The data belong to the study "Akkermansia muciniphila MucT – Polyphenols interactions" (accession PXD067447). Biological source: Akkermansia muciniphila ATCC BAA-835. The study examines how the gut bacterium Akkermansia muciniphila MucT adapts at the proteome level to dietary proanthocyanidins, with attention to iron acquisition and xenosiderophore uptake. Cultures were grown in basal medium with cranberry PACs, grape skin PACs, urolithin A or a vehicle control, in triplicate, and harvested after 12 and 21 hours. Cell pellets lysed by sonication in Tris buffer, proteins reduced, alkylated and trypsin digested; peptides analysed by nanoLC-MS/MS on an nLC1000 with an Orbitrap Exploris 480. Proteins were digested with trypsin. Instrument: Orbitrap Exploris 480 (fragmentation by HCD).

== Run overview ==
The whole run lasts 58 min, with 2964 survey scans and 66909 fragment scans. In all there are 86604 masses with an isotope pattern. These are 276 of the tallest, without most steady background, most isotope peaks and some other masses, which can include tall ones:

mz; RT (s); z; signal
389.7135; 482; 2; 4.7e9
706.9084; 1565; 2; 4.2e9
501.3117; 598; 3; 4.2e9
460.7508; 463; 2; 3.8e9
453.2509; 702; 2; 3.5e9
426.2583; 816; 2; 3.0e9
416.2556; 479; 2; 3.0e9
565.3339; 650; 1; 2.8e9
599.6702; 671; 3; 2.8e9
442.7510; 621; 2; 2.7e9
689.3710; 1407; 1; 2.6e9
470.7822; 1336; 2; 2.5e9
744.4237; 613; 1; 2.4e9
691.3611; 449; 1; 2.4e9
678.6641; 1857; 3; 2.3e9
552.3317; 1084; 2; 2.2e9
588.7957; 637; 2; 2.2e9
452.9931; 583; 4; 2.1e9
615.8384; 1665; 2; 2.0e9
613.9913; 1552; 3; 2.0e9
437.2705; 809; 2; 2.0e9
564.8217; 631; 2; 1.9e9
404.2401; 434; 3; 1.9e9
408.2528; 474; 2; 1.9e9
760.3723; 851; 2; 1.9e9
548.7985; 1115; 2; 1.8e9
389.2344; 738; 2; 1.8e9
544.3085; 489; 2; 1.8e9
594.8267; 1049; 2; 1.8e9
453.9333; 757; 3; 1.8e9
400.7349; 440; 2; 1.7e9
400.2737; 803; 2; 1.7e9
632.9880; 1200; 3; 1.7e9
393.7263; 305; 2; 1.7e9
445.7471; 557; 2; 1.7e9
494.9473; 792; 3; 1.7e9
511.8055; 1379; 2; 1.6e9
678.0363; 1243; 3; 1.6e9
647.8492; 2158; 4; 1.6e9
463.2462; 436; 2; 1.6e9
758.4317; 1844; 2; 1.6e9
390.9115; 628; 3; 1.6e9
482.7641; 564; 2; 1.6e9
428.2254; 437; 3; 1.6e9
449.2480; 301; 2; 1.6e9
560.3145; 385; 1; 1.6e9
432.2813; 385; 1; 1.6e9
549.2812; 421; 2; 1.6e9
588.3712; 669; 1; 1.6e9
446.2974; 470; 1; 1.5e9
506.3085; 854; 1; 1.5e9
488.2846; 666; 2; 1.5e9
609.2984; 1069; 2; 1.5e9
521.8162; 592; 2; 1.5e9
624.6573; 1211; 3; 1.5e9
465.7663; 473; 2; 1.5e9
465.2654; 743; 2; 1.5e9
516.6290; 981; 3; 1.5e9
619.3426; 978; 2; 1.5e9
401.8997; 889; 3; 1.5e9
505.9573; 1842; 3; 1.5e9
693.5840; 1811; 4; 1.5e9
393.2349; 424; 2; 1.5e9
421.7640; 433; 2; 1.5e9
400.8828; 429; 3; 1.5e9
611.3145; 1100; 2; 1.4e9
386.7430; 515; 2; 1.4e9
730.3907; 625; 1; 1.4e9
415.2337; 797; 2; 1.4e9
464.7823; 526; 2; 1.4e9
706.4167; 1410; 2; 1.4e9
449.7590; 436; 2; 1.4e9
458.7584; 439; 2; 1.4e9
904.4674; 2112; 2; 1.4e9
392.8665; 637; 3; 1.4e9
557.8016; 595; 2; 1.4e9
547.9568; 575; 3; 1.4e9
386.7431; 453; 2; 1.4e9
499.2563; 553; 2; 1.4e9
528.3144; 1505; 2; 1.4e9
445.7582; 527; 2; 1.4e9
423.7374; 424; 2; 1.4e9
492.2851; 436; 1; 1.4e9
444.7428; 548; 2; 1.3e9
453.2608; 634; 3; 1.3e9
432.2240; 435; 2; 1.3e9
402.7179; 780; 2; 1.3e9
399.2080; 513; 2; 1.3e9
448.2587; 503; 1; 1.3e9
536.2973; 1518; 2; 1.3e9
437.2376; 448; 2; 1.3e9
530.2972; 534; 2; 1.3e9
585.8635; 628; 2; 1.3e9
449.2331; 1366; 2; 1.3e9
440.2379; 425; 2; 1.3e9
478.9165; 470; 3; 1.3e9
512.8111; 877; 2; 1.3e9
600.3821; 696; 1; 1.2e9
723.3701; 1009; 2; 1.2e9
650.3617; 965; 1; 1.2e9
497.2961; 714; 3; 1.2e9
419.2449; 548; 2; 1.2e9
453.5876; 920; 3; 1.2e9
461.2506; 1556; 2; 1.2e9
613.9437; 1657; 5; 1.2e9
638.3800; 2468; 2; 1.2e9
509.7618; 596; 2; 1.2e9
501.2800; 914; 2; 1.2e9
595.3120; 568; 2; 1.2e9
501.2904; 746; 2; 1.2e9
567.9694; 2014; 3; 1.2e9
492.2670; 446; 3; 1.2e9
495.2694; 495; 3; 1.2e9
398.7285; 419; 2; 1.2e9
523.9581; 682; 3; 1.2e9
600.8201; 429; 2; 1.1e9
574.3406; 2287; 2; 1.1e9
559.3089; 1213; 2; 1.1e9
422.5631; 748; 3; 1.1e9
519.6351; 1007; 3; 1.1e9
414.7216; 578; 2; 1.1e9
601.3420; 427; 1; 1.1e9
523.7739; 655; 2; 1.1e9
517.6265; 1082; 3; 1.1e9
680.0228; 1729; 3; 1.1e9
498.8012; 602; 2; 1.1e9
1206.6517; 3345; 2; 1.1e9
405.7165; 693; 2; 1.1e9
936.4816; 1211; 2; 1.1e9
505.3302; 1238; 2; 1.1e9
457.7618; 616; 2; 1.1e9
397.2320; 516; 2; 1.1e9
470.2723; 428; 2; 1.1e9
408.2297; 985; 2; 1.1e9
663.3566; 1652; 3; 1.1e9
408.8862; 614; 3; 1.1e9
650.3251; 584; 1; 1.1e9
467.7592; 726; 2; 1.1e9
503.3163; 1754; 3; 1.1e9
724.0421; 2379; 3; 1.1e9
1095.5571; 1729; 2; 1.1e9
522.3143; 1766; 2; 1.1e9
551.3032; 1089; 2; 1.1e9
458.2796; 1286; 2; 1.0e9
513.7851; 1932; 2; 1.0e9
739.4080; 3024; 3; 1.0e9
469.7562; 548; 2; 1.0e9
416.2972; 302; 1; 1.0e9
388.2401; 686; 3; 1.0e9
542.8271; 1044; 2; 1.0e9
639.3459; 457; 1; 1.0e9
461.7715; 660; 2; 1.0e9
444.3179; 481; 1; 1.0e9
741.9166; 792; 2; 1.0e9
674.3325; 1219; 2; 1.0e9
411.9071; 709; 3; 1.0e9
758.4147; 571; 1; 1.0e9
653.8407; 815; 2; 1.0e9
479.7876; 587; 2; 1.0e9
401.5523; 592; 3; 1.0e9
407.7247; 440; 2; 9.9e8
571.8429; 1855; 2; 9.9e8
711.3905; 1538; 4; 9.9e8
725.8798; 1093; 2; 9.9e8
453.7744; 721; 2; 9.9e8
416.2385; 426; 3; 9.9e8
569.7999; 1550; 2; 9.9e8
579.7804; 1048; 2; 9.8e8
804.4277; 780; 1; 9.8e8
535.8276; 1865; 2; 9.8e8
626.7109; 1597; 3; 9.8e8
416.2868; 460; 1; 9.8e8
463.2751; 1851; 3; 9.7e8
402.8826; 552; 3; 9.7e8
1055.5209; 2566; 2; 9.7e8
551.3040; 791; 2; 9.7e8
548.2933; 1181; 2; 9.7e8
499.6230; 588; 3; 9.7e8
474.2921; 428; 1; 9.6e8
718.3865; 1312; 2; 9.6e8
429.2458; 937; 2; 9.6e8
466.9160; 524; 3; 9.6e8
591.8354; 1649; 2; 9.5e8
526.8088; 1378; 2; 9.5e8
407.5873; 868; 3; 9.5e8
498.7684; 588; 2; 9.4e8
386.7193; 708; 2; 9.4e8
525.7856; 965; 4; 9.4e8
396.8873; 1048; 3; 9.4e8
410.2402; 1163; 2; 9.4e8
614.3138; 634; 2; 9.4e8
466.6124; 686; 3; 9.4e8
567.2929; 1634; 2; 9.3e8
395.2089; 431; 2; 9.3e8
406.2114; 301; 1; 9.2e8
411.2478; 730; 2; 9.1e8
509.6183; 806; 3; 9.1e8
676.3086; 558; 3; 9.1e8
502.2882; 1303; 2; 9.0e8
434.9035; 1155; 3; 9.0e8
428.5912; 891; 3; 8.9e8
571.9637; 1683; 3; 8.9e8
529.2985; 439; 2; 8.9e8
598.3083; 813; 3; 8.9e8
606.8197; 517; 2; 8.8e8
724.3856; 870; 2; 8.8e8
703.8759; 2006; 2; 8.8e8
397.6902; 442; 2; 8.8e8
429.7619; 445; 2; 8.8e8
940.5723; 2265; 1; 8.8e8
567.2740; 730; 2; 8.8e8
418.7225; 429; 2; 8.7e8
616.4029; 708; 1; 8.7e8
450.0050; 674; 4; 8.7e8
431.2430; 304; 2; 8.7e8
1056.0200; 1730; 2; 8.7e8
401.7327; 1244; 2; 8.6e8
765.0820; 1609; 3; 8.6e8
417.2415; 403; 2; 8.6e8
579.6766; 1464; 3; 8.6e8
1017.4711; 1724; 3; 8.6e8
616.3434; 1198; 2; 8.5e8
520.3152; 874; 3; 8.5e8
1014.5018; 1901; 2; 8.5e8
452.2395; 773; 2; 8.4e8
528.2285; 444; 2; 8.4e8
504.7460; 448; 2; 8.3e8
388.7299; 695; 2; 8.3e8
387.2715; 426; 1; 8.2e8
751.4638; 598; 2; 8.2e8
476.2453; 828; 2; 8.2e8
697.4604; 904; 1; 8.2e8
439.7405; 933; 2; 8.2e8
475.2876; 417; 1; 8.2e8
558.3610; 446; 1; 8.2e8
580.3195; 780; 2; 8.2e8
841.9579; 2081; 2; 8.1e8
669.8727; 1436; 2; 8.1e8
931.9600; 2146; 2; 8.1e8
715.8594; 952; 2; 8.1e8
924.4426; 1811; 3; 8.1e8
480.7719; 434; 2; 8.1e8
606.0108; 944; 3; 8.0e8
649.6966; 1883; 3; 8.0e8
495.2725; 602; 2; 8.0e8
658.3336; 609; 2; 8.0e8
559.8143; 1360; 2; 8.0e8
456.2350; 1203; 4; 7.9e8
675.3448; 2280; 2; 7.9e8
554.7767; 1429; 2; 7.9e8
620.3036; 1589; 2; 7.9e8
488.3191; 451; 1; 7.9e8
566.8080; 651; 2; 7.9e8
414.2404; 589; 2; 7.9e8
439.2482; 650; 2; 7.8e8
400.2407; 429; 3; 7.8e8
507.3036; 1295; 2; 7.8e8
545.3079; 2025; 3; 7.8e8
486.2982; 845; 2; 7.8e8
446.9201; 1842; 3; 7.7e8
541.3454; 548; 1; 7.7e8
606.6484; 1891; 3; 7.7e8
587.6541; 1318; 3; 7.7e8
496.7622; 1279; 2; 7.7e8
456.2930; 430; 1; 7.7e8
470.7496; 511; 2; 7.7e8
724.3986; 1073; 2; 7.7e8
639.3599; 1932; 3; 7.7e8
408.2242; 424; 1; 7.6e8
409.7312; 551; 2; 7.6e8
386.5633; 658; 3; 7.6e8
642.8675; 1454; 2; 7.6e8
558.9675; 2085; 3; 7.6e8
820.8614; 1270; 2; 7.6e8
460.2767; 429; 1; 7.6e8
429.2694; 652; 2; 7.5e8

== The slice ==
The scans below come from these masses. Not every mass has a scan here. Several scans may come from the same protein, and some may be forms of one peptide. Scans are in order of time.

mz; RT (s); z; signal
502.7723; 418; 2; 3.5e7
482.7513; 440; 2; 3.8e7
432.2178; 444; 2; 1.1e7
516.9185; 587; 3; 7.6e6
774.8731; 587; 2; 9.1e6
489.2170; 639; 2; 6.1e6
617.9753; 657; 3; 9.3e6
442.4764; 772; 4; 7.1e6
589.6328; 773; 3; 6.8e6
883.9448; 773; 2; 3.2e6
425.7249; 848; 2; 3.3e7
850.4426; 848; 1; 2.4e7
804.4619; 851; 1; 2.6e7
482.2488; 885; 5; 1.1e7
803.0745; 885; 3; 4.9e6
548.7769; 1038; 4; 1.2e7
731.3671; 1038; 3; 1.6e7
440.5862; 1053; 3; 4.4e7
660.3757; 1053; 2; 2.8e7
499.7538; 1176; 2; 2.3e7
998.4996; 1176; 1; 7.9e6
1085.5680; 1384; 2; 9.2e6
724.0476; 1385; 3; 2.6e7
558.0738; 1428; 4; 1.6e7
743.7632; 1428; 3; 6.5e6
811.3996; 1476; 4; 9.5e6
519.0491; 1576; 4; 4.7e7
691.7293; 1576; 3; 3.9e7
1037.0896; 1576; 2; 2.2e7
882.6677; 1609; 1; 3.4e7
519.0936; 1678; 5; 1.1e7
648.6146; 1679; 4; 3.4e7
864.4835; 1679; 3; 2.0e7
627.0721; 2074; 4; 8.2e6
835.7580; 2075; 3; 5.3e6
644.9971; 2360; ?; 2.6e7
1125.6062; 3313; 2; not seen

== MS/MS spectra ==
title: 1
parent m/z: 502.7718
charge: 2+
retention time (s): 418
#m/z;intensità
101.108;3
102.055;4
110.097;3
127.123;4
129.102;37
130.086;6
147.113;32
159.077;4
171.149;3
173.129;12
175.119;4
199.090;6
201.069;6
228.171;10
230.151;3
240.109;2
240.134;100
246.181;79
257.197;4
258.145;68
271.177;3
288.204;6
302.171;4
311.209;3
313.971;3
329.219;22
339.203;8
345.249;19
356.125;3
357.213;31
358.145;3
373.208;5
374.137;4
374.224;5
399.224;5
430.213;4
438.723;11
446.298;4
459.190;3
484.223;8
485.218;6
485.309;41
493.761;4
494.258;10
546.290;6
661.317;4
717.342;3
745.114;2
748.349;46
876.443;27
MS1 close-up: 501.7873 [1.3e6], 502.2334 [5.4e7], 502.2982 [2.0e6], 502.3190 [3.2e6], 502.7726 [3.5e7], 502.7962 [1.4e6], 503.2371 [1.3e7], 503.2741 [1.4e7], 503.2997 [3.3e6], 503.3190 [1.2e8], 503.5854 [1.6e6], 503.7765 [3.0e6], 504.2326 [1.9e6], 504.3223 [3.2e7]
Identified fragments:
175.119 y1 +R
288.204 y2 +L
546.290 y4 +EE
661.317 y5 +D
748.349 y6 +S
876.443 y7 +K
438.723 y7(2+)
257.197 b2 +KK
717.342 b6
271.177 y2-17
430.213 y7-17(2+)
101.108 a1
493.761 precursor-18(2+)
494.258 precursor-17(2+)
102.055 E immonium
Rank 1: KKSDEELR (secure, 99%)
From: Multifunctional fusion protein (msrB, B2UQK3)

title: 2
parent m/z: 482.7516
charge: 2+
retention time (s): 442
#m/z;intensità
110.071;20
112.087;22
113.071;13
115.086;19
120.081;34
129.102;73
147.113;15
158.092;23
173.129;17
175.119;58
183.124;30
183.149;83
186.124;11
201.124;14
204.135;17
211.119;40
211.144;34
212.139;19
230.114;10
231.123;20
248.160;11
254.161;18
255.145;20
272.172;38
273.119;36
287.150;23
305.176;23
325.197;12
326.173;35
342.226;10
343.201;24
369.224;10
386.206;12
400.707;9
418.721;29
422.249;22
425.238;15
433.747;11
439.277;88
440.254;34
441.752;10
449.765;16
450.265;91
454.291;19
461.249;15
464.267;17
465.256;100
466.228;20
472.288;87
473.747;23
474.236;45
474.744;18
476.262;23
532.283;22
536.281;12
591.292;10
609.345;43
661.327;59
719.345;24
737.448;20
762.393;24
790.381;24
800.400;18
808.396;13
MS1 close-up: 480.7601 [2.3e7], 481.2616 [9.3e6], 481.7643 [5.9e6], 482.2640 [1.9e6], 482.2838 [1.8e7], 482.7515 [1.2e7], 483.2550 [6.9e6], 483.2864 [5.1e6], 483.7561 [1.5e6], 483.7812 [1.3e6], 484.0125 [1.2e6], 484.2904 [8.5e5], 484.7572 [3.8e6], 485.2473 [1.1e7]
Identified fragments:
175.119 y1 +R
461.249 y4 +SQA
231.123 y4(2+)
532.283 y5 +A
661.327 y6 +E
591.292 b5
719.345 b6 +Q
790.381 b7 +A
158.092 y1-17
800.400 y7-17
400.707 y7-17(2+)
287.150 b2-17
762.393 a7
473.747 precursor-18(2+)
474.236 precursor-17(2+)
112.087 R-17 immonium
120.081 F immonium
Rank 1: FREASQAR (secure, 99%)
From: Multifunctional fusion protein (msrB, B2UQK3)

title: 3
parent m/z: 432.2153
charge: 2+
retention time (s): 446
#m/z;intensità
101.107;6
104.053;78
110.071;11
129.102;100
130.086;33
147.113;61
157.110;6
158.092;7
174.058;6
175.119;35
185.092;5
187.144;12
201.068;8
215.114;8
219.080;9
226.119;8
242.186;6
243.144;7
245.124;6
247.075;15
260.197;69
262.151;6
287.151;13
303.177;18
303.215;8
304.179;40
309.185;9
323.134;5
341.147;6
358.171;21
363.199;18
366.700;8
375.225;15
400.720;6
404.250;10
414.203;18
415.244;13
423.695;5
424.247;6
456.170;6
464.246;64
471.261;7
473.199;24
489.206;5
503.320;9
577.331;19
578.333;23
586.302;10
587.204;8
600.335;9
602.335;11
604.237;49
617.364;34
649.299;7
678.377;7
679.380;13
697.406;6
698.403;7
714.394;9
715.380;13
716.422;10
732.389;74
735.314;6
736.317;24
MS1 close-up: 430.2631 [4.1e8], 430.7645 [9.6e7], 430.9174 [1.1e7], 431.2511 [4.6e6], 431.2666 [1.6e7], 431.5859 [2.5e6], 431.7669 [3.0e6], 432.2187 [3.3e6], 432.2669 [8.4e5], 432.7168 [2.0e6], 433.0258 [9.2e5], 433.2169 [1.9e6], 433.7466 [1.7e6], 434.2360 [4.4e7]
Identified fragments:
147.113 y1 +K
260.197 y2 +L
375.225 y3 +D
503.320 y4 +K
617.364 y5 +N
309.185 y5(2+)
732.389 y6 +D
366.700 y6(2+)
247.075 b2 +MD
604.237 b5 +NKD
129.102 y1-18
130.086 y1-17
242.186 y2-18
600.335 y5-17
219.080 a2
243.144 internal NK
358.171 internal DNK
473.199 internal DNKD
101.107 K immonium
104.053 M immonium
Rank 1: MDNKDLK (probable, 90%)
From: Multifunctional fusion protein (msrB, B2UQK3)

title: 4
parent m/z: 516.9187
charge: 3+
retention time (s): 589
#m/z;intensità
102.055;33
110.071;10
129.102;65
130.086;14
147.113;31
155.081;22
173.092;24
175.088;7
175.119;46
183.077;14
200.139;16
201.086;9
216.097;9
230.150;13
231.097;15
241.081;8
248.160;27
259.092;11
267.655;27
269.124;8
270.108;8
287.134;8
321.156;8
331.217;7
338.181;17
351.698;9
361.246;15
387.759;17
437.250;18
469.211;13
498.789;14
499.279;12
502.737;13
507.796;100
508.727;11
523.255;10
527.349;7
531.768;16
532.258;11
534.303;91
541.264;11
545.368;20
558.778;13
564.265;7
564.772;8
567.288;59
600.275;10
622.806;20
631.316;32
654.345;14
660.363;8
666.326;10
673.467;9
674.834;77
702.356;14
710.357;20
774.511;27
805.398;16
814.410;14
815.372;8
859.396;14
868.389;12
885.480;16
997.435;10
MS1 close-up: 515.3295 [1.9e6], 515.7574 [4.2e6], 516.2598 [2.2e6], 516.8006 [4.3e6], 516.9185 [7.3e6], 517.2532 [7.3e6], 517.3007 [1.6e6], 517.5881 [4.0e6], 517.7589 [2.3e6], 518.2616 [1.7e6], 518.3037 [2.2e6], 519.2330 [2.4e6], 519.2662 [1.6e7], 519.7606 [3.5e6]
Identified fragments:
175.119 y1 +R
338.181 y2 +Y
437.250 y3 +V
534.303 y4 +P
267.655 y4(2+)
531.768 y8(2+)
567.288 y9(2+) +A
631.316 y10(2+) +Q
674.834 y11(2+) +S
710.357 y12(2+) +A
201.086 b2 +EA
321.156 y2-17
523.255 y8-17(2+)
558.778 y9-17(2+)
622.806 y10-17(2+)
666.326 y11-17(2+)
183.077 b2-18
270.108 b3-18
868.389 b8-18
997.435 b9-18
102.055 a1
173.092 a2
216.097 internal SQ
269.124 internal ASQ-18
287.134 internal ASQ
Rank 1: EASQARENEPVYR (secure, 99%)
From: Multifunctional fusion protein (msrB, B2UQK3)

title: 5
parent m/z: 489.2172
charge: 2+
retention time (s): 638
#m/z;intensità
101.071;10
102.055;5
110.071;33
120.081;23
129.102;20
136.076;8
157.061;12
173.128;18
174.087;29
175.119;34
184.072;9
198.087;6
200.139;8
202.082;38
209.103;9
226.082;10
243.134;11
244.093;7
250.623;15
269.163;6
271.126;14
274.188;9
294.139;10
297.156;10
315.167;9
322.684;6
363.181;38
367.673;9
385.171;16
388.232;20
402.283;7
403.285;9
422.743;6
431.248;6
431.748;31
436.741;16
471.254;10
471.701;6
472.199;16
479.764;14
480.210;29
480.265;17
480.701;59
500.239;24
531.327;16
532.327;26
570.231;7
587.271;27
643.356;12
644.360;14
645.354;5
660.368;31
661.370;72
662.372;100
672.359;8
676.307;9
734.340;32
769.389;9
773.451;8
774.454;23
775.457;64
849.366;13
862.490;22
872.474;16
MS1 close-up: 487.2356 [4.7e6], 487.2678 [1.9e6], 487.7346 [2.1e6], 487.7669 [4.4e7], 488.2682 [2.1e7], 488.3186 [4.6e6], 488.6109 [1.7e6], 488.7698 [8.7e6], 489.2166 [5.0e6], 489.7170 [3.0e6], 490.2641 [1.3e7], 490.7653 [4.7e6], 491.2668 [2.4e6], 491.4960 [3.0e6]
Identified fragments:
175.119 y1 +R
363.181 y3 +GM
500.239 y4 +H
250.623 y4(2+)
587.271 y5 +S
294.139 y5(2+)
734.340 y6 +F
367.673 y6(2+)
849.366 y7 +D
244.093 b2 +QD
226.082 b2-18
101.071 a1
480.210 precursor-18(2+)
480.701 precursor-17(2+)
110.071 H immonium
120.081 F immonium
Rank 1: QDFSHGMR (secure, 99%)
From: Multifunctional fusion protein (msrB, B2UQK3)

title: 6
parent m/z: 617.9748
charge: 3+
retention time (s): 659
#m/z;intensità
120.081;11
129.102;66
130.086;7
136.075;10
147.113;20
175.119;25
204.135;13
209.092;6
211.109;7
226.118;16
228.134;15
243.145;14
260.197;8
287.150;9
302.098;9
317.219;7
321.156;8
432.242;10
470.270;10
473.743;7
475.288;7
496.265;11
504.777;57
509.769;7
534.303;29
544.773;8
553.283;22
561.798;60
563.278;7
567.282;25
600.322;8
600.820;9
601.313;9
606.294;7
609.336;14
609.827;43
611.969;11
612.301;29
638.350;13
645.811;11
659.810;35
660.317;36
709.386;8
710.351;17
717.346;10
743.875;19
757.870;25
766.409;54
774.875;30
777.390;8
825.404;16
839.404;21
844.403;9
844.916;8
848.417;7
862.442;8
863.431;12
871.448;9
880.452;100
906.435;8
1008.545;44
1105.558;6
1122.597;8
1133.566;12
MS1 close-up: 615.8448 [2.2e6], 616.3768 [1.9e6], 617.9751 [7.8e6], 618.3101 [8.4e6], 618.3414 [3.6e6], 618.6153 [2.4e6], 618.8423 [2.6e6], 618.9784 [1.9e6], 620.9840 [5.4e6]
Compared with scan 4, the neutral mass is about 303.17 Da heavier. The peaks in common include that scan's y1, y4, y9(2+) and y12(2+).
Identified fragments:
175.119 y1 +R
534.303 y4 +PVY
777.390 y6 +NE
906.435 y7 +E
1133.566 y9 +AR
567.282 y9(2+)
710.351 y12(2+) +ASQ
774.875 y13(2+) +E
473.743 b8(2+)
659.810 b11(2+) +ENE
757.870 b13(2+) +PV
839.404 b14(2+) +Y
321.156 y2-17
844.403 y14-17(2+)
287.150 b2-17
611.969 precursor-18(3+)
612.301 precursor-17(3+)
120.081 F immonium
136.075 Y immonium
660.317 b11(2+)+i
Rank 1: FREASQARENEPVYR (secure, 99%)
From: Multifunctional fusion protein (msrB, B2UQK3)

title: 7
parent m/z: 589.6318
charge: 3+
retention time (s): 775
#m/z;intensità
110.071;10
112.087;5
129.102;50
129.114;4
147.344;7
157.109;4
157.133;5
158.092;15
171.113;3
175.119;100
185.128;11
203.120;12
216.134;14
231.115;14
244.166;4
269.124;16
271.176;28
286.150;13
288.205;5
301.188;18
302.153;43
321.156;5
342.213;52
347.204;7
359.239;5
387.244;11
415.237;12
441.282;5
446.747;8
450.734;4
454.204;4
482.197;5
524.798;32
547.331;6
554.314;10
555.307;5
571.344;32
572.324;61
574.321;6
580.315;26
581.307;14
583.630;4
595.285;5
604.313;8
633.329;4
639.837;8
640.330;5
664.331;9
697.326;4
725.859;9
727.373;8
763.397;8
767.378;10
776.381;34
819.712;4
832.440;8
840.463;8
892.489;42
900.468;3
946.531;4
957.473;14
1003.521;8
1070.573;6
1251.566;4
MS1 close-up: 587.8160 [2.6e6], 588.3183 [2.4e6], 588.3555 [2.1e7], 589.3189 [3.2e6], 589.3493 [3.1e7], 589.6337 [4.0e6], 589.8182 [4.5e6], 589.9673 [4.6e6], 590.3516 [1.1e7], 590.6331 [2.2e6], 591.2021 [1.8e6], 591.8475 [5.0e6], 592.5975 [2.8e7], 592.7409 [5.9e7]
Identified fragments:
244.166 y2 +PK
301.188 y3 +G
664.331 y6 +FTD
763.397 y7 +V
900.468 y8 +H
450.734 y8(2+)
957.473 y9 +G
1070.573 y10 +L
604.313 y11(2+) +H
639.837 y12(2+) +A
725.859 y14(2+) +GD
776.381 y15(2+) +T
216.134 b2 +SK
697.326 b7
129.102 y1-18
767.378 y15-18(2+)
583.630 precursor-18(3+)
110.071 H immonium
Rank 1: SKTGDAHLGHVFTDGPK (secure, 99%)
From: Multifunctional fusion protein (msrB, B2UQK3)
Probably co-isolated: ERPSSAVLYR/2 at m/z 589.32, with y1 175.119, b2 286.150, b7 727.373, b8 840.463, y8 892.489, b9 1003.521

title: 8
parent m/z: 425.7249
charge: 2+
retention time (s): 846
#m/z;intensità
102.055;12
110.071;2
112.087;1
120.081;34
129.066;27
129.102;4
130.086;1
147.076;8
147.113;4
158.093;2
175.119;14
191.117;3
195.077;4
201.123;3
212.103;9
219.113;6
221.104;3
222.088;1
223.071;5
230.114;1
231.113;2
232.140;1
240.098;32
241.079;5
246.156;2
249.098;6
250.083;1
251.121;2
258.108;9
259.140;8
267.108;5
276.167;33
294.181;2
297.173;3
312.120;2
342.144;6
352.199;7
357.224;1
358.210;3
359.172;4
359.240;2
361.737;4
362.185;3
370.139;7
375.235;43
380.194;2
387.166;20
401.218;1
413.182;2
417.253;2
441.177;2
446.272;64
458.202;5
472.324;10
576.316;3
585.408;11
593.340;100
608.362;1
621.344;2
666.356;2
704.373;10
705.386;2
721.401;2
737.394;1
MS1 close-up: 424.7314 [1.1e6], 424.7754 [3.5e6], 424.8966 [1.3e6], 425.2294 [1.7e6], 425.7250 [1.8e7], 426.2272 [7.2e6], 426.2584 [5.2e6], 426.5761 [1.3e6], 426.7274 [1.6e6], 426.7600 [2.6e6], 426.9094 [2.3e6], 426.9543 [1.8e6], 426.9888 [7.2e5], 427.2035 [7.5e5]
Identified fragments:
175.119 y1 +R
276.167 y2 +T
375.235 y3 +V
446.272 y4 +A
593.340 y5 +F
297.173 y5(2+)
721.401 y6 +Q
258.108 b2 +EQ
158.093 y1-17
259.140 y2-17
357.224 y3-18
358.210 y3-17
576.316 y5-17
704.373 y6-17
352.199 y6-18(2+)
240.098 b2-18
241.079 b2-17
387.166 b3-18
458.202 b4-18
102.055 a1
230.114 a2
191.117 internal FA-28
201.123 internal VT
219.113 internal FA
112.087 R-17 immonium
120.081 F immonium
Rank 1: EQFAVTR (secure, 99%)
From: Multifunctional fusion protein (msrB, B2UQK3)
Probably co-isolated: EHILLAR/2 at m/z 426.26, with y2 246.156, b2 267.108, y3 359.240, b3 380.194, y4 472.324, y5 585.408

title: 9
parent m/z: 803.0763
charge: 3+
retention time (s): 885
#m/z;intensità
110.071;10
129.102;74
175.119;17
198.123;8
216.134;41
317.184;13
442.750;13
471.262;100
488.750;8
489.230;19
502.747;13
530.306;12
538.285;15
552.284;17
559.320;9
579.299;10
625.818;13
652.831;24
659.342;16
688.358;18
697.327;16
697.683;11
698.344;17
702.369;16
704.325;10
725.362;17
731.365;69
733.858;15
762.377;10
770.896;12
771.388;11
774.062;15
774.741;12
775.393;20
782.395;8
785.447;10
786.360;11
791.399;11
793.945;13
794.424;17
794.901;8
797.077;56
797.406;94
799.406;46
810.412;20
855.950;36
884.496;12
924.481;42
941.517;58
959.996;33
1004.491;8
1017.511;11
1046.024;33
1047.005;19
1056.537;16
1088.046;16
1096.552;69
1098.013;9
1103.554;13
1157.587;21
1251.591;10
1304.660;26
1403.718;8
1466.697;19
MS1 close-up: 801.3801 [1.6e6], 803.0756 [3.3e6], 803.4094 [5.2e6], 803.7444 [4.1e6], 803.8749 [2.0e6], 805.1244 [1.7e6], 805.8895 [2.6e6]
Compared with scan 7, this peptide measures about 640.33 Da heavier. Recurring here: that scan's b2 and b7. Shifted by that mass, divided by the ion's charge: that scan's y2 to 884.496 (y8 here), y3 to 941.517 (y9 here), y6 to 1304.660 (y12 here), y7 to 1403.718 (y13 here), y8(2+) to 770.896 (y14(2+) here).
Identified fragments:
175.119 y1 +R
530.306 y5
659.342 y6 +E
884.496 y8 +PK
442.750 y8(2+)
941.517 y9 +G
471.262 y9(2+)
1056.537 y10 +D
1157.587 y11 +T
579.299 y11(2+)
1304.660 y12 +F
652.831 y12(2+)
1403.718 y13 +V
702.369 y13(2+)
770.896 y14(2+) +H
799.406 y15(2+) +G
855.950 y16(2+) +L
924.481 y17(2+) +H
959.996 y18(2+) +A
1017.511 y19(2+) +D
1046.024 y20(2+) +G
697.683 y20(3+)
1096.552 y21(2+) +T
731.365 y21(3+)
774.062 y22(3+) +K
216.134 b2 +SK
317.184 b3 +T
489.230 b5 +GD
697.327 b7 +AH
810.412 b8 +L
1004.491 b10 +GH
502.747 b10(2+)
1103.554 b11 +V
552.284 b11(2+)
625.818 b12(2+) +F
1466.697 b14 +TD
733.858 b14(2+)
1088.046 y21-17(2+)
198.123 b2-18
797.077 precursor-18(3+)
797.406 precursor-17(3+)
110.071 H immonium
Rank 1: SKTGDAHLGHVFTDGPKEQGGLR (secure, 99%)
From: Multifunctional fusion protein (msrB, B2UQK3)

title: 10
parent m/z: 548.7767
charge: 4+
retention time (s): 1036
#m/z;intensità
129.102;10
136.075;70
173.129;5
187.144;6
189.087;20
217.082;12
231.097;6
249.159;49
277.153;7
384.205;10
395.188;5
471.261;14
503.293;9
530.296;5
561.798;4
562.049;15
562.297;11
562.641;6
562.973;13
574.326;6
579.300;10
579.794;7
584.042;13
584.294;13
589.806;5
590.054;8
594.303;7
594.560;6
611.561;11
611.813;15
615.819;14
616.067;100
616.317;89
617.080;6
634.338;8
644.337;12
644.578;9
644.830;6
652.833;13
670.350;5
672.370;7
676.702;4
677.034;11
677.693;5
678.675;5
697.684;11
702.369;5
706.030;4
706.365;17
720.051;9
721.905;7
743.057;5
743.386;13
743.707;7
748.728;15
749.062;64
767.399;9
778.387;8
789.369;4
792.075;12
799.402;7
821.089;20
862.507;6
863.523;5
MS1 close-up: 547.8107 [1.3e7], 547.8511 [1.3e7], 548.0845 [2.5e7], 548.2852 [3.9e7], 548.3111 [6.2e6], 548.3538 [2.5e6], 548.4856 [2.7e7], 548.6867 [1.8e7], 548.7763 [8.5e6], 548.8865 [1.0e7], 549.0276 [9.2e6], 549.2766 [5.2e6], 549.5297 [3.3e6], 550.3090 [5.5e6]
Compared with scan 9, the neutral mass is about 215.13 Da lighter. Shared peaks include that scan's y9(2+), y11(2+), y12(2+), y13(2+), y15(2+) and y20(3+). Moved by the same mass, divided by the ion's charge: scan 9's b10 to 789.369 (b8 here), b10(2+) to 395.188 (b8(2+) here).
Identified fragments:
471.261 y9(2+)
579.300 y11(2+) +TD
652.833 y12(2+) +F
702.369 y13(2+) +V
799.402 y15(2+) +GH
678.675 y19(3+)
697.684 y20(3+) +G
789.369 b8
395.188 b8(2+)
Rank 1: TGDAHLGHVFTDGPKEQGGLR (probable, 90%)
From: Multifunctional fusion protein (msrB, B2UQK3)

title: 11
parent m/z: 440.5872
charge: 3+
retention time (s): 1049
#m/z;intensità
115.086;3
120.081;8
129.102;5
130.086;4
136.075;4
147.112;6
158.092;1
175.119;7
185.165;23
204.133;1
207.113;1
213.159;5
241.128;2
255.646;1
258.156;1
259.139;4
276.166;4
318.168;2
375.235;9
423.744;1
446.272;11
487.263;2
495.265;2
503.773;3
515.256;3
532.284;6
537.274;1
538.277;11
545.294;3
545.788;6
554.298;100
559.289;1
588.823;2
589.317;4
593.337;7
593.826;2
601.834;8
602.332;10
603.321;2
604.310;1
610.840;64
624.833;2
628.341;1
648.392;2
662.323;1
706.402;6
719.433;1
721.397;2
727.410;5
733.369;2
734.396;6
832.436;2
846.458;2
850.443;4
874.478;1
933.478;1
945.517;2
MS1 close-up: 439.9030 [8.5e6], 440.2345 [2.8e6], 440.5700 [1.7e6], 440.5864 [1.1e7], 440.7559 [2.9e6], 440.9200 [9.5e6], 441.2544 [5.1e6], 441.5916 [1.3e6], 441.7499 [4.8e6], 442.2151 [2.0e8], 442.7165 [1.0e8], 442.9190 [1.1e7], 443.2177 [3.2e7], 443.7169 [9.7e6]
Against scan 8, the neutral mass is about 469.30 Da heavier. The peaks in common include that scan's y1, y2, y3, y4, y5 and y6. Moved by the same mass: that scan's b2 to 727.410 (b6 here).
Identified fragments:
175.119 y1 +R
276.166 y2 +T
375.235 y3 +V
446.272 y4 +A
593.337 y5 +F
721.397 y6 +Q
850.443 y7 +E
503.773 y8(2+) +R
554.298 y9(2+) +T
610.840 y10(2+) +L
213.159 b2 +VL
727.410 b6
874.478 b7 +F
945.517 b8 +A
158.092 y1-17
258.156 y2-18
259.139 y2-17
832.436 y7-18
495.265 y8-17(2+)
545.294 y9-18(2+)
545.788 y9-17(2+)
601.834 y10-18(2+)
602.332 y10-17(2+)
185.165 a2
515.256 internal TREQ
120.081 F immonium
Rank 1: VLTREQFAVTR (secure, 99%)
From: Multifunctional fusion protein (msrB, B2UQK3)

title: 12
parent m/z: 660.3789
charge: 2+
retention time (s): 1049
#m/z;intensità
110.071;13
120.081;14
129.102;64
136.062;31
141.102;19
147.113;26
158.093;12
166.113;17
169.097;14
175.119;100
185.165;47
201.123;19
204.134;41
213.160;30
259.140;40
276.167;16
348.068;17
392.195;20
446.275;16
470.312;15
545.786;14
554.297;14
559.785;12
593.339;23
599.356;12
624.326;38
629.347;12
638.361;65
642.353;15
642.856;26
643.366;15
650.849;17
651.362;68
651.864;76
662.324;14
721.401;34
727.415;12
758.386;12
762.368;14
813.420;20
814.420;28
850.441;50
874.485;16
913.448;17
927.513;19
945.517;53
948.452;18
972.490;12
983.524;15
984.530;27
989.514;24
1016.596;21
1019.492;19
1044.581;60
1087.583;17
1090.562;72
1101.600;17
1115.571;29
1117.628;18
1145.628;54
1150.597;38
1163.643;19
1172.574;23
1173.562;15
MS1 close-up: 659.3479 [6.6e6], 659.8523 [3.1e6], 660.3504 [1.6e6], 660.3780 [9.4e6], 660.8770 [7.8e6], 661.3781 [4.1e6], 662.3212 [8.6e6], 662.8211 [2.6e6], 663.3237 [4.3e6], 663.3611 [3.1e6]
Same neutral mass as scan 11, at another charge and at about the same time. The peaks in common include scan 11's b8, y1, y2, y4, y5, y6, y7 and y9(2+).
Identified fragments:
175.119 y1 +R
276.167 y2 +T
446.275 y4 +AV
593.339 y5 +F
721.401 y6 +Q
850.441 y7 +E
554.297 y9(2+) +TR
213.160 b2 +VL
470.312 b4 +TR
599.356 b5 +E
727.415 b6 +Q
874.485 b7 +F
945.517 b8 +A
1044.581 b9 +V
1145.628 b10 +T
158.093 y1-17
259.140 y2-17
989.514 y8-17
1090.562 y9-17
545.786 y9-17(2+)
927.513 b8-18
185.165 a2
1016.596 a9
651.362 precursor-18(2+)
651.864 precursor-17(2+)
201.123 internal VT
120.081 F immonium
Rank 1: VLTREQFAVTR (secure, 99%)
From: Multifunctional fusion protein (msrB, B2UQK3)

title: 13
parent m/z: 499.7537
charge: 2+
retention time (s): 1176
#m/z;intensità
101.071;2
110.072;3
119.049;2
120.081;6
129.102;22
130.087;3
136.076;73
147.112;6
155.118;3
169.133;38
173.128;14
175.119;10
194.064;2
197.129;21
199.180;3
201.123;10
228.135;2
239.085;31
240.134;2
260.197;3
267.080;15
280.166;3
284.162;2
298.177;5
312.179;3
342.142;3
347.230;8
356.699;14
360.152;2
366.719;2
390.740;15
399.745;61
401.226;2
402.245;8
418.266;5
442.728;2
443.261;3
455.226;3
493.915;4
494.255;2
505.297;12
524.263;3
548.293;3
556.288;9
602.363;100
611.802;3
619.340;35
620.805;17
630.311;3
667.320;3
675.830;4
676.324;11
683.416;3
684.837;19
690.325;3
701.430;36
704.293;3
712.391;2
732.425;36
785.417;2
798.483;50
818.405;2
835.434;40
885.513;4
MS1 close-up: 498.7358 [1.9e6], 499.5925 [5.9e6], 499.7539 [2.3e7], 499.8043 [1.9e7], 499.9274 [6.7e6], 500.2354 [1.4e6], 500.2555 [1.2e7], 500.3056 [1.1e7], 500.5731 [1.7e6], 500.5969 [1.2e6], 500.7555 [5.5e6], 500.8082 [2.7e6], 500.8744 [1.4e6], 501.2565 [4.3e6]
Identified fragments:
147.112 y1 +K
260.197 y2 +L
347.230 y3 +S
418.266 y4 +A
505.297 y5 +S
619.340 y6 +N
732.425 y7 +I
366.719 y7(2+)
835.434 y8 +C
267.080 b2 +YC
129.102 y1-18
130.087 y1-17
201.123 y4-17(2+)
818.405 y8-17
239.085 a2
360.152 internal NSAS
136.076 Y immonium
Rank 1: YCINSASLK (secure, 99%)
From: Multifunctional fusion protein (msrB, B2UQK3)
Probably co-isolated: LSPVTVQVR/2 at m/z 499.80, with y1 175.119, b3 298.177, y3 402.245, y5 602.363, y6 701.430, y7 798.483, y8 885.513

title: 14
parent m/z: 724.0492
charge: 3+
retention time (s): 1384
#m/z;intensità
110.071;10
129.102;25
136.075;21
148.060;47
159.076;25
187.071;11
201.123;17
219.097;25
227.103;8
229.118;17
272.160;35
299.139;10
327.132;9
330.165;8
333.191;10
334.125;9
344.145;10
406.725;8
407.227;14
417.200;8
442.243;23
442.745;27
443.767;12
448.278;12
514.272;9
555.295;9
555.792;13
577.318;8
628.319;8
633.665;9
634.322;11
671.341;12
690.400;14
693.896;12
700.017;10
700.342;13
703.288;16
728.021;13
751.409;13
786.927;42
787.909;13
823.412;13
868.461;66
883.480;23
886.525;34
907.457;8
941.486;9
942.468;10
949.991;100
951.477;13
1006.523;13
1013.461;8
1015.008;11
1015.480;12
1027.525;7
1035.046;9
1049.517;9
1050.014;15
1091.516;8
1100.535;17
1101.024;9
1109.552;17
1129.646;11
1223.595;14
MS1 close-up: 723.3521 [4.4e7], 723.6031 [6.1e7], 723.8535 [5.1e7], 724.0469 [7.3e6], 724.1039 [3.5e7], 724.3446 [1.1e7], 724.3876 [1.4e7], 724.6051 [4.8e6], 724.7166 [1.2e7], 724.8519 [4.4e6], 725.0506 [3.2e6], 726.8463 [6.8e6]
Identified fragments:
448.278 y4
577.318 y5 +E
690.400 y6 +I
886.525 y8 +PV
443.767 y8(2+)
1129.646 y10 +DK
693.896 y12(2+) +EK
751.409 y13(2+) +D
786.927 y14(2+) +A
868.461 y15(2+) +Y
949.991 y16(2+) +Y
633.665 y16(3+)
1035.046 y18(2+) +GI
159.076 b2 +TG
272.160 b3 +I
129.102 y1-18
941.486 y16-17(2+)
187.071 internal AD
201.123 internal SL
299.139 internal YY-28
327.132 internal YY
136.075 Y immonium
Rank 1: TGIYYADEKDKPVIETSLK (secure, 99%)
From: Multifunctional fusion protein (msrB, B2UQK3)

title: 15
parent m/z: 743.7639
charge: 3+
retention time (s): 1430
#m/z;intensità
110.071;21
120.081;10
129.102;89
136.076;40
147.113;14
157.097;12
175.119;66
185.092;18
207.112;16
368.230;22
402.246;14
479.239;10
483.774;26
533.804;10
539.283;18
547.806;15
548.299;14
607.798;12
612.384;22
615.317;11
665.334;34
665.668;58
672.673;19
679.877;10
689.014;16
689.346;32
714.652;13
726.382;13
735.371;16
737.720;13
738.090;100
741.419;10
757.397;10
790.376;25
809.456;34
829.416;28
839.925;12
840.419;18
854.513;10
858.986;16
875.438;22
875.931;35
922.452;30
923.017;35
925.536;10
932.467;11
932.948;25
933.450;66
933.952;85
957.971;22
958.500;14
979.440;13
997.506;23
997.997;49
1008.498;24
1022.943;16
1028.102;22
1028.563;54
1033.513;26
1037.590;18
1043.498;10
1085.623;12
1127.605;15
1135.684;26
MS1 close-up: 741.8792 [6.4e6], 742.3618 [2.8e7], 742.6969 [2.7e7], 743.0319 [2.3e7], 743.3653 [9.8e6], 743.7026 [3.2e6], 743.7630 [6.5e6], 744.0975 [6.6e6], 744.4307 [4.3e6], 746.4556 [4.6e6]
Identified fragments:
175.119 y1 +R
612.384 y5
741.419 y6 +E
854.513 y7 +I
925.536 y8 +A
1135.684 y10 +PL
483.774 b7(2+)
547.806 b8(2+) +Q
809.456 b13(2+)
858.986 b14(2+) +V
923.017 b15(2+) +Q
1028.102 b17(2+) +PL
368.230 y3-17
1028.563 y17-17(2+)
539.283 b8-17(2+)
679.877 b11-17(2+)
738.090 precursor-17(3+)
110.071 H immonium
120.081 F immonium
Rank 1: RLQQHFRQPLAIEVQPLR (secure, 99%)
From: Multifunctional fusion protein (msrB, B2UQK3)

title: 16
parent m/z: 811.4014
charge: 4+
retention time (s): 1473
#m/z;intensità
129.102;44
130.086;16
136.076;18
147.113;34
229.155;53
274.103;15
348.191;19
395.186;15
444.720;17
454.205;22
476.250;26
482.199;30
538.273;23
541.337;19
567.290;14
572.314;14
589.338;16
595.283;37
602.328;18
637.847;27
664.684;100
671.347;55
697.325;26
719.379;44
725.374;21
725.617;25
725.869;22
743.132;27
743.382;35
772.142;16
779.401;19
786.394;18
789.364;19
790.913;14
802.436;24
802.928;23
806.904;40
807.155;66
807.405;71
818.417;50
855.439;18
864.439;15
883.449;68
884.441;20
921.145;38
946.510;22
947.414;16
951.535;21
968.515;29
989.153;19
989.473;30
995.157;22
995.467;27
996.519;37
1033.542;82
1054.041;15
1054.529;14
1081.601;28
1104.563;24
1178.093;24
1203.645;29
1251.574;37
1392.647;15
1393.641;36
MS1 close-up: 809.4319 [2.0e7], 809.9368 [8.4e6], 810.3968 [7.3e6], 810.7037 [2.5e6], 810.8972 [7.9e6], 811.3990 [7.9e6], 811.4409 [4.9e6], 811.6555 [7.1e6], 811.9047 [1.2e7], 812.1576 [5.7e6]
Identified fragments:
147.113 y1 +K
790.913 y14(2+)
855.439 y15(2+) +E
996.519 y18(2+) +GPK
664.684 y18(3+)
1054.041 y19(2+) +D
1104.563 y20(2+) +T
1178.093 y21(2+) +F
864.439 y23(3+) +HV
883.449 y24(3+) +G
921.145 y25(3+) +L
743.132 y27(4+) +AH
274.103 b3 +TGD
482.199 b5 +AH
595.283 b6 +L
789.364 b8 +GH
395.186 b8(2+)
444.720 b9(2+) +V
1251.574 b12 +FTD
129.102 y1-18
130.086 y1-17
454.205 a5
567.290 a6
806.904 precursor-18(4+)
807.155 precursor-17(4+)
348.191 internal VFT
136.076 Y immonium
743.382 y27(4+)+i
807.405 precursor-17(4+)+i
Rank 1: TGDAHLGHVFTDGPKEQGGLRYC[Propionamide]INSASLK (outside chance, 30%)
From: Multifunctional fusion protein (msrB, B2UQK3), if the peptide is right

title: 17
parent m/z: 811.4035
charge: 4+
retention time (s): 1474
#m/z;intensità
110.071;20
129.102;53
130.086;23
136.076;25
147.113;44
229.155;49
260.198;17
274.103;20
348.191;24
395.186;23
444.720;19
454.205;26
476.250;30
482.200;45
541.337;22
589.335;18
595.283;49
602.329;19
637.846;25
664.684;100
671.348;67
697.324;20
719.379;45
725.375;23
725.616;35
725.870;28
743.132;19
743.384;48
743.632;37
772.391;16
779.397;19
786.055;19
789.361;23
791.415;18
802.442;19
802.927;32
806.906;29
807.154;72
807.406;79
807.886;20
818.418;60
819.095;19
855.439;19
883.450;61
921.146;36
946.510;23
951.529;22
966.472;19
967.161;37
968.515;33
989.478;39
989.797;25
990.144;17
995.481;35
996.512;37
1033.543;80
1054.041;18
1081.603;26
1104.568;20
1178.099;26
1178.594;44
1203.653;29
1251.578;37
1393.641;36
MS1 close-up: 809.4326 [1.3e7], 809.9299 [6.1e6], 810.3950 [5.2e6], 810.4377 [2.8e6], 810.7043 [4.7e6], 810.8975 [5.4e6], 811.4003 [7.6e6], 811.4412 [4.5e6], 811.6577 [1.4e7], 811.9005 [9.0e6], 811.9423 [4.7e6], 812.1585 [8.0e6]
Identified fragments:
147.113 y1 +K
260.198 y2 +L
855.439 y15(2+)
996.512 y18(2+) +GPK
664.684 y18(3+)
1054.041 y19(2+) +D
1104.568 y20(2+) +T
1178.099 y21(2+) +F
883.450 y24(3+) +GHV
921.146 y25(3+) +L
743.132 y27(4+) +AH
274.103 b3 +TGD
482.200 b5 +AH
595.283 b6 +L
789.361 b8 +GH
395.186 b8(2+)
444.720 b9(2+) +V
1251.578 b12 +FTD
725.375 b21(3+)
129.102 y1-18
130.086 y1-17
454.205 a5
806.906 precursor-18(4+)
807.154 precursor-17(4+)
348.191 internal VFT
110.071 H immonium
136.076 Y immonium
743.384 y27(4+)+i
743.632 y27(4+)+2i
807.406 precursor-17(4+)+i
1178.594 y21(2+)+i
Rank 1: TGDAHLGHVFTDGPKEQGGLRYC[Propionamide]INSASLK (outside chance, 30%)
From: Multifunctional fusion protein (msrB, B2UQK3), if the peptide is right

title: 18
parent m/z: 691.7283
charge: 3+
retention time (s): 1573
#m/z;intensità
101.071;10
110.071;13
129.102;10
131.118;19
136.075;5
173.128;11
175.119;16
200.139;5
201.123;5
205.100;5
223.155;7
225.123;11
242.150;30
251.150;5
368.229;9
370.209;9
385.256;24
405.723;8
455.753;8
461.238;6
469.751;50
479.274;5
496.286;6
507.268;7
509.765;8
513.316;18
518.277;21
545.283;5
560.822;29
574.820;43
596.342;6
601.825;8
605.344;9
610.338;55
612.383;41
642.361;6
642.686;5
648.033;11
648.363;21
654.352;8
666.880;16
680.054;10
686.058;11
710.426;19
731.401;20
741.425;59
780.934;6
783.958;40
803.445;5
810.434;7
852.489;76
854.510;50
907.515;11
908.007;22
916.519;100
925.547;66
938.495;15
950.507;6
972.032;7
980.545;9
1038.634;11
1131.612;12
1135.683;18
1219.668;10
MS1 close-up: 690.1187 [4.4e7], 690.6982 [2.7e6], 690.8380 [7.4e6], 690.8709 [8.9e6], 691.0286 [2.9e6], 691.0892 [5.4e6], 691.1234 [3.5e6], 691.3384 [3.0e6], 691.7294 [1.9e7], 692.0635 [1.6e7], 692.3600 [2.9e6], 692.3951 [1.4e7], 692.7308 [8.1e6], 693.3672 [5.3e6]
Compared with scan 15, this peptide measures about 156.11 Da lighter. Recurring here: that scan's y1, y5, y6, y7, y8 and y10. Moved by the same mass, divided by the ion's charge: scan 15's b7(2+) to 405.723 (b6(2+) here), b8(2+) to 469.751 (b7(2+) here), b13(2+) to 731.401 (b12(2+) here), b14(2+) to 780.934 (b13(2+) here).
Identified fragments:
175.119 y1 +R
385.256 y3 +PL
513.316 y4 +Q
612.383 y5 +V
741.425 y6 +E
854.510 y7 +I
925.547 y8 +A
1038.634 y9 +L
1135.683 y10 +P
710.426 y12(2+) +RQ
783.958 y13(2+) +F
852.489 y14(2+) +H
916.519 y15(2+) +Q
980.545 y16(2+) +Q
242.150 b2 +LQ
370.209 b3 +Q
507.268 b4 +H
810.434 b6 +FR
405.723 b6(2+)
938.495 b7 +Q
469.751 b7(2+)
518.277 b8(2+) +P
574.820 b9(2+) +L
1219.668 b10 +A
610.338 b10(2+)
666.880 b11(2+) +I
731.401 b12(2+) +E
780.934 b13(2+) +V
368.229 y3-17
496.286 y4-17
907.515 y15-18(2+)
908.007 y15-17(2+)
972.032 y16-17(2+)
225.123 b2-17
461.238 b7-17(2+)
509.765 b8-17(2+)
1131.612 b9-17
601.825 b10-17(2+)
479.274 a4
686.058 precursor-17(3+)
101.071 Q immonium
110.071 H immonium
Rank 1: LQQHFRQPLAIEVQPLR (secure, 99%)
From: Multifunctional fusion protein (msrB, B2UQK3)

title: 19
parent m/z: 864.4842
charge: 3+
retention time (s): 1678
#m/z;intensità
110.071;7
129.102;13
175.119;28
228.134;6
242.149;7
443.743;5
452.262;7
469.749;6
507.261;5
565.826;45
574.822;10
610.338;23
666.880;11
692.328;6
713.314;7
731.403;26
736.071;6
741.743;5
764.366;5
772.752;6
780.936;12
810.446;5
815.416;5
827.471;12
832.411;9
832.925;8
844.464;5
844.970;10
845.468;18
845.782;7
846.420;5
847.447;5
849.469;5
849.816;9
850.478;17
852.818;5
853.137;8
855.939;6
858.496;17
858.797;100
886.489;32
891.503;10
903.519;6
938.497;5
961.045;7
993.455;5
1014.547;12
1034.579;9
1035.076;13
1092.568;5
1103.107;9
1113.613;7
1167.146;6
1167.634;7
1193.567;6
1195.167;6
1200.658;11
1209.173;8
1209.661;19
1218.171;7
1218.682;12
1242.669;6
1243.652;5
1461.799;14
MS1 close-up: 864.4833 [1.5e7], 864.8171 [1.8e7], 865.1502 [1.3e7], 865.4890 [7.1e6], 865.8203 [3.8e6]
Relative to scan 18, the neutral mass is about 518.27 Da heavier. Recurring here: scan 18's b7, b7(2+), b9(2+), b10(2+), b11(2+), b12(2+), b13(2+) and y1. Moved by the same mass: scan 18's y3 to 903.519 (y7 here).
Identified fragments:
175.119 y1 +R
903.519 y7
452.262 y7(2+)
565.826 y9(2+) +VQ
827.471 y14(2+)
891.503 y15(2+) +Q
242.149 b2 +LQ
507.261 b4 +QH
810.446 b6 +FR
938.497 b7 +Q
469.749 b7(2+)
574.822 b9(2+) +PL
610.338 b10(2+) +A
666.880 b11(2+) +I
1461.799 b12 +E
731.403 b12(2+)
780.936 b13(2+) +V
844.970 b14(2+) +Q
1209.173 b20(2+)
886.489 y7-17
443.743 y7-17(2+)
1014.547 y8-17
1113.613 y9-17
1242.669 y10-17
961.045 y16-17(2+)
1034.579 y17-17(2+)
1103.107 y18-17(2+)
1167.146 y19-17(2+)
1200.658 b20-17(2+)
858.797 precursor-17(3+)
228.134 internal VQ
110.071 H immonium
845.468 b14(2+)+i
1035.076 y17-17(2+)+i
Rank 1: LQQHFRQPLAIEVQPLRQFSR (secure, 99%)
From: Multifunctional fusion protein (msrB, B2UQK3)

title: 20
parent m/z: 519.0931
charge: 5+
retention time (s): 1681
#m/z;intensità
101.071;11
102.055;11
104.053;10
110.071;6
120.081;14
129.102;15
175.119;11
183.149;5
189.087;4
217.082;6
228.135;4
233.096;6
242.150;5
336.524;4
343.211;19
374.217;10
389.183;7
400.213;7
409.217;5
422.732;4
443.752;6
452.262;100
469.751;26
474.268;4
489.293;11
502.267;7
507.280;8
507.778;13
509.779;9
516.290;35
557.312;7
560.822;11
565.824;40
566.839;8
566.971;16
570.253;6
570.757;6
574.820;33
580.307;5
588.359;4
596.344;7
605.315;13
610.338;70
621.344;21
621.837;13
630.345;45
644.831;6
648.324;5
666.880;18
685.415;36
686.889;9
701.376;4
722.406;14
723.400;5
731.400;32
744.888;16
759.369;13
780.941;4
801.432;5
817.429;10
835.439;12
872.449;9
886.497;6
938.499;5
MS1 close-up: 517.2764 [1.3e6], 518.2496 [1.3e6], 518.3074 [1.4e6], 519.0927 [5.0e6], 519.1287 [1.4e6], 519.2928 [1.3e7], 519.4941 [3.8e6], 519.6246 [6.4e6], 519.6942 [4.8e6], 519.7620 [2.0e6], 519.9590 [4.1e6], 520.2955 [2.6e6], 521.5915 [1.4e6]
Same neutral mass as scan 19, at another charge and at about the same time. Recurring here: scan 19's b9(2+), b10(2+), b11(2+), b12(2+), b13(2+), y1, y7(2+) and y9(2+).
Identified fragments:
175.119 y1 +R
409.217 y3 +FS
452.262 y7(2+)
516.290 y8(2+) +Q
565.824 y9(2+) +V
630.345 y10(2+) +E
686.889 y11(2+) +I
722.406 y12(2+) +A
242.150 b2 +LQ
938.499 b7
469.751 b7(2+)
574.820 b9(2+) +PL
610.338 b10(2+) +A
666.880 b11(2+) +I
731.400 b12(2+) +E
780.941 b13(2+) +V
886.497 y7-17
443.752 y7-17(2+)
507.280 y8-18(2+)
507.778 y8-17(2+)
557.312 y9-17(2+)
621.344 y10-18(2+)
621.837 y10-17(2+)
228.135 internal VQ
101.071 Q immonium
102.055 E immonium
110.071 H immonium
120.081 F immonium
Rank 1: LQQHFRQPLAIEVQPLRQFSR (secure, 99%)
From: Multifunctional fusion protein (msrB, B2UQK3)
Probably co-isolated: SEVKEWLPVWKR/3 at m/z 519.62, with b2 217.082, y3 489.293, y4 588.359, y5 685.415, b6 759.369, b7 872.449

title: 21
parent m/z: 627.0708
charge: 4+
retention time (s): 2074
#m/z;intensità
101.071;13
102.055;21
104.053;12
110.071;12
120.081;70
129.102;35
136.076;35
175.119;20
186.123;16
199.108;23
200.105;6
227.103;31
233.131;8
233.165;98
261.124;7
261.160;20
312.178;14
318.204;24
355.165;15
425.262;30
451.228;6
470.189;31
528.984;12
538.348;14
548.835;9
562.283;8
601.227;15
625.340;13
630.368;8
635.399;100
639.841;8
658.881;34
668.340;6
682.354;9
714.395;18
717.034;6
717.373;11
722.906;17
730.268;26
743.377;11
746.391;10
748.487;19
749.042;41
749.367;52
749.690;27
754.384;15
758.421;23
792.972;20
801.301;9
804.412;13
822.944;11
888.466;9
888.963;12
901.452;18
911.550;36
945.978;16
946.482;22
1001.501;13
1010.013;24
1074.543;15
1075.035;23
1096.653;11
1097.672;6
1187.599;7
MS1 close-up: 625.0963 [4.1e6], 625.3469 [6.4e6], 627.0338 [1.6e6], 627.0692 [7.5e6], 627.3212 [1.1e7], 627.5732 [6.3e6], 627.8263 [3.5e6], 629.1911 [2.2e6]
Identified fragments:
175.119 y1 +R
312.178 y2 +H
425.262 y3 +L
538.348 y4 +L
635.399 y5 +P
318.204 y5(2+)
748.487 y6 +L
911.550 y7 +Y
1096.653 y9 +GK
548.835 y9(2+)
630.368 y10(2+) +Y
658.881 y11(2+) +G
722.906 y12(2+) +Q
758.421 y13(2+) +A
822.944 y14(2+) +E
888.466 y15(2+) +M
945.978 y16(2+) +D
1010.013 y17(2+) +Q
1074.543 y18(2+) +E
749.042 y19(3+) +P
261.160 b2 +FI
714.395 y12-17(2+)
1001.501 y17-17(2+)
233.165 a2
186.123 internal GK
199.108 internal PE-28
200.105 internal AQ
227.103 internal PE
470.189 internal PEQD
601.227 internal PEQDM
730.268 internal PEQDME
101.071 Q immonium
102.055 E immonium
104.053 M immonium
110.071 H immonium
120.081 F immonium
136.076 Y immonium
888.963 y15(2+)+i
946.482 y16(2+)+i
Rank 1: FIPEQDMEAQGYGKYLPLLHR (secure, 99%)
From: Multifunctional fusion protein (msrB, B2UQK3)

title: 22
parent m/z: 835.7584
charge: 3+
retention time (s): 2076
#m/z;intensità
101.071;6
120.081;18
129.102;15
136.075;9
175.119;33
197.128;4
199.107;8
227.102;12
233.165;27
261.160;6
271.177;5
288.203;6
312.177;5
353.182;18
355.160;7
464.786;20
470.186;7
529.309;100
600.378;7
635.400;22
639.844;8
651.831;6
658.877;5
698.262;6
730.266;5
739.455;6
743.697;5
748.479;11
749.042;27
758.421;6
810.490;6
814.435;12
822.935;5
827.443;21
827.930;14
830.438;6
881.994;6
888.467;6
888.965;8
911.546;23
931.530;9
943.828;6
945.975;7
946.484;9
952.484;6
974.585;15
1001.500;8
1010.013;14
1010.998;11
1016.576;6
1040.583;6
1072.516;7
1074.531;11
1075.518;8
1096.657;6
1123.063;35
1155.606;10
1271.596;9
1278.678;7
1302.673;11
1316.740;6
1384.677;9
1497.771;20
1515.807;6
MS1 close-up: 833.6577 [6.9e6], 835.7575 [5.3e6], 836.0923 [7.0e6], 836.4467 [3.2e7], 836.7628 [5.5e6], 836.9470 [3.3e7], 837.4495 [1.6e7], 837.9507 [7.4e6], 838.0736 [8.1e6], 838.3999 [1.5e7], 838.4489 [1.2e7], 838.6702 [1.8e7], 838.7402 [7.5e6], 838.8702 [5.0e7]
Same neutral mass as scan 21, at another charge and at about the same time. Shared peaks include scan 21's y11(2+), y13(2+), y14(2+), y15(2+), y16(2+), y17(2+), y18(2+) and y19(3+).
Identified fragments:
175.119 y1 +R
312.177 y2 +H
635.400 y5 +PLL
748.479 y6 +L
911.546 y7 +Y
1096.657 y9 +GK
1316.740 y11 +GY
658.877 y11(2+)
758.421 y13(2+) +AQ
822.935 y14(2+) +E
888.467 y15(2+) +M
945.975 y16(2+) +D
1010.013 y17(2+) +Q
1074.531 y18(2+) +E
1123.063 y19(2+) +P
749.042 y19(3+)
261.160 b2 +FI
814.435 y14-17(2+)
1001.500 y17-17(2+)
233.165 a2
355.160 internal PEQ
470.186 internal PEQD
730.266 internal PEQDME
101.071 Q immonium
120.081 F immonium
136.075 Y immonium
888.965 y15(2+)+i
946.484 y16(2+)+i
Rank 1: FIPEQDMEAQGYGKYLPLLHR (secure, 99%)
From: Multifunctional fusion protein (msrB, B2UQK3)

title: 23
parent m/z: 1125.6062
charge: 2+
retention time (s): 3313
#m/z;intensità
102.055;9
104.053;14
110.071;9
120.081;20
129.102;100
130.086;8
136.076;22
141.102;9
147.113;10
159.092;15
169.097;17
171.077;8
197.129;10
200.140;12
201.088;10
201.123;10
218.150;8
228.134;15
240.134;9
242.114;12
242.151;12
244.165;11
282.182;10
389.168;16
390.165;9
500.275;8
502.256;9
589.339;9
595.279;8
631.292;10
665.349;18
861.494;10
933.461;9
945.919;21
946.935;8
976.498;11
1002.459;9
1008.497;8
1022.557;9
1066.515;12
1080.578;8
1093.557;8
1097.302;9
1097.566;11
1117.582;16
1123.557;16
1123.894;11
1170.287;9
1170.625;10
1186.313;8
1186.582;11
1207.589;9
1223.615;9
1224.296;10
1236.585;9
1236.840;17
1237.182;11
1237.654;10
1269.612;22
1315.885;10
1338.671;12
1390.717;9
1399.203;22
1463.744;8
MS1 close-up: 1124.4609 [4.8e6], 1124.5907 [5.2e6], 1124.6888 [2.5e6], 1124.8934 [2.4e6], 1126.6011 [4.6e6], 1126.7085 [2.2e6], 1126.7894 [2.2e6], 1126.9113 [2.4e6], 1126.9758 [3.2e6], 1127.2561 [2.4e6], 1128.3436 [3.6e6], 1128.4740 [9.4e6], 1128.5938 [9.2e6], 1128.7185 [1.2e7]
Identified fragments: none
Rank 1: unassigned

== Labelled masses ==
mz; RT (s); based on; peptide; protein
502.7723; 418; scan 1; KKSDEELR; msrB
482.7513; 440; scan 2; FREASQAR; msrB
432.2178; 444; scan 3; MDNKDLK; msrB
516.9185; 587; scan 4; EASQARENEPVYR; msrB
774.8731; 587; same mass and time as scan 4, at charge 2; EASQARENEPVYR; msrB
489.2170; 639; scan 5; QDFSHGMR; msrB
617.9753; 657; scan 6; FREASQARENEPVYR; msrB
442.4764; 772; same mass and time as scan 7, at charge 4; SKTGDAHLGHVFTDGPK; msrB
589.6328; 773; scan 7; SKTGDAHLGHVFTDGPK; msrB
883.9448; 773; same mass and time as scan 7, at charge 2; SKTGDAHLGHVFTDGPK; msrB
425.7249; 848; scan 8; EQFAVTR; msrB
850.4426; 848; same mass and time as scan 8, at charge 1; EQFAVTR; msrB
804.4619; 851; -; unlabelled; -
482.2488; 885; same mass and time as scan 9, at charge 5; SKTGDAHLGHVFTDGPKEQGGLR; msrB
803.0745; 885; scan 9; SKTGDAHLGHVFTDGPKEQGGLR; msrB
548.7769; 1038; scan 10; TGDAHLGHVFTDGPKEQGGLR; msrB
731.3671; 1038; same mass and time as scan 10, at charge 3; TGDAHLGHVFTDGPKEQGGLR; msrB
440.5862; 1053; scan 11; VLTREQFAVTR; msrB
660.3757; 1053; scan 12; VLTREQFAVTR; msrB
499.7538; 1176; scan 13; YCINSASLK; msrB
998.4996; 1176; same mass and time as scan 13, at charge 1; YCINSASLK; msrB
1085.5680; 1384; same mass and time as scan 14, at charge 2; TGIYYADEKDKPVIETSLK; msrB
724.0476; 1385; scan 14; TGIYYADEKDKPVIETSLK; msrB
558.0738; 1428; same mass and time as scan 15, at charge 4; RLQQHFRQPLAIEVQPLR; msrB
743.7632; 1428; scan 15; RLQQHFRQPLAIEVQPLR; msrB
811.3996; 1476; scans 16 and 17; TGDAHLGHVFTDGPKEQGGLRYC[Propionamide]INSASLK (only a guess); msrB, if the peptide is right
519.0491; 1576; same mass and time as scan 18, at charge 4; LQQHFRQPLAIEVQPLR; msrB
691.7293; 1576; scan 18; LQQHFRQPLAIEVQPLR; msrB
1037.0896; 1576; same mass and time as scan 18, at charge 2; LQQHFRQPLAIEVQPLR; msrB
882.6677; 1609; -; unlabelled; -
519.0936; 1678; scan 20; LQQHFRQPLAIEVQPLRQFSR; msrB
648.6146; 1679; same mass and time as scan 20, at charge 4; LQQHFRQPLAIEVQPLRQFSR; msrB
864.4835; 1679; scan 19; LQQHFRQPLAIEVQPLRQFSR; msrB
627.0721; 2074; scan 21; FIPEQDMEAQGYGKYLPLLHR; msrB
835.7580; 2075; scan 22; FIPEQDMEAQGYGKYLPLLHR; msrB
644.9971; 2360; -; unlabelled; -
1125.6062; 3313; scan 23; unlabelled; -

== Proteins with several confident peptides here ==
- Scans 1, 2, 3, 4, 5, 6, 7, 8, 9, 10, 11, 12, 13, 14, 15, 18, 19, 20, 21 and 22: 17 peptides of Multifunctional fusion protein (msrB, B2UQK3). These scans cover residues 44-50, 143-183, 207-229, 231-241, 300-307 and 313-365 of its 375 residues. Scans 16 and 17 may belong here too.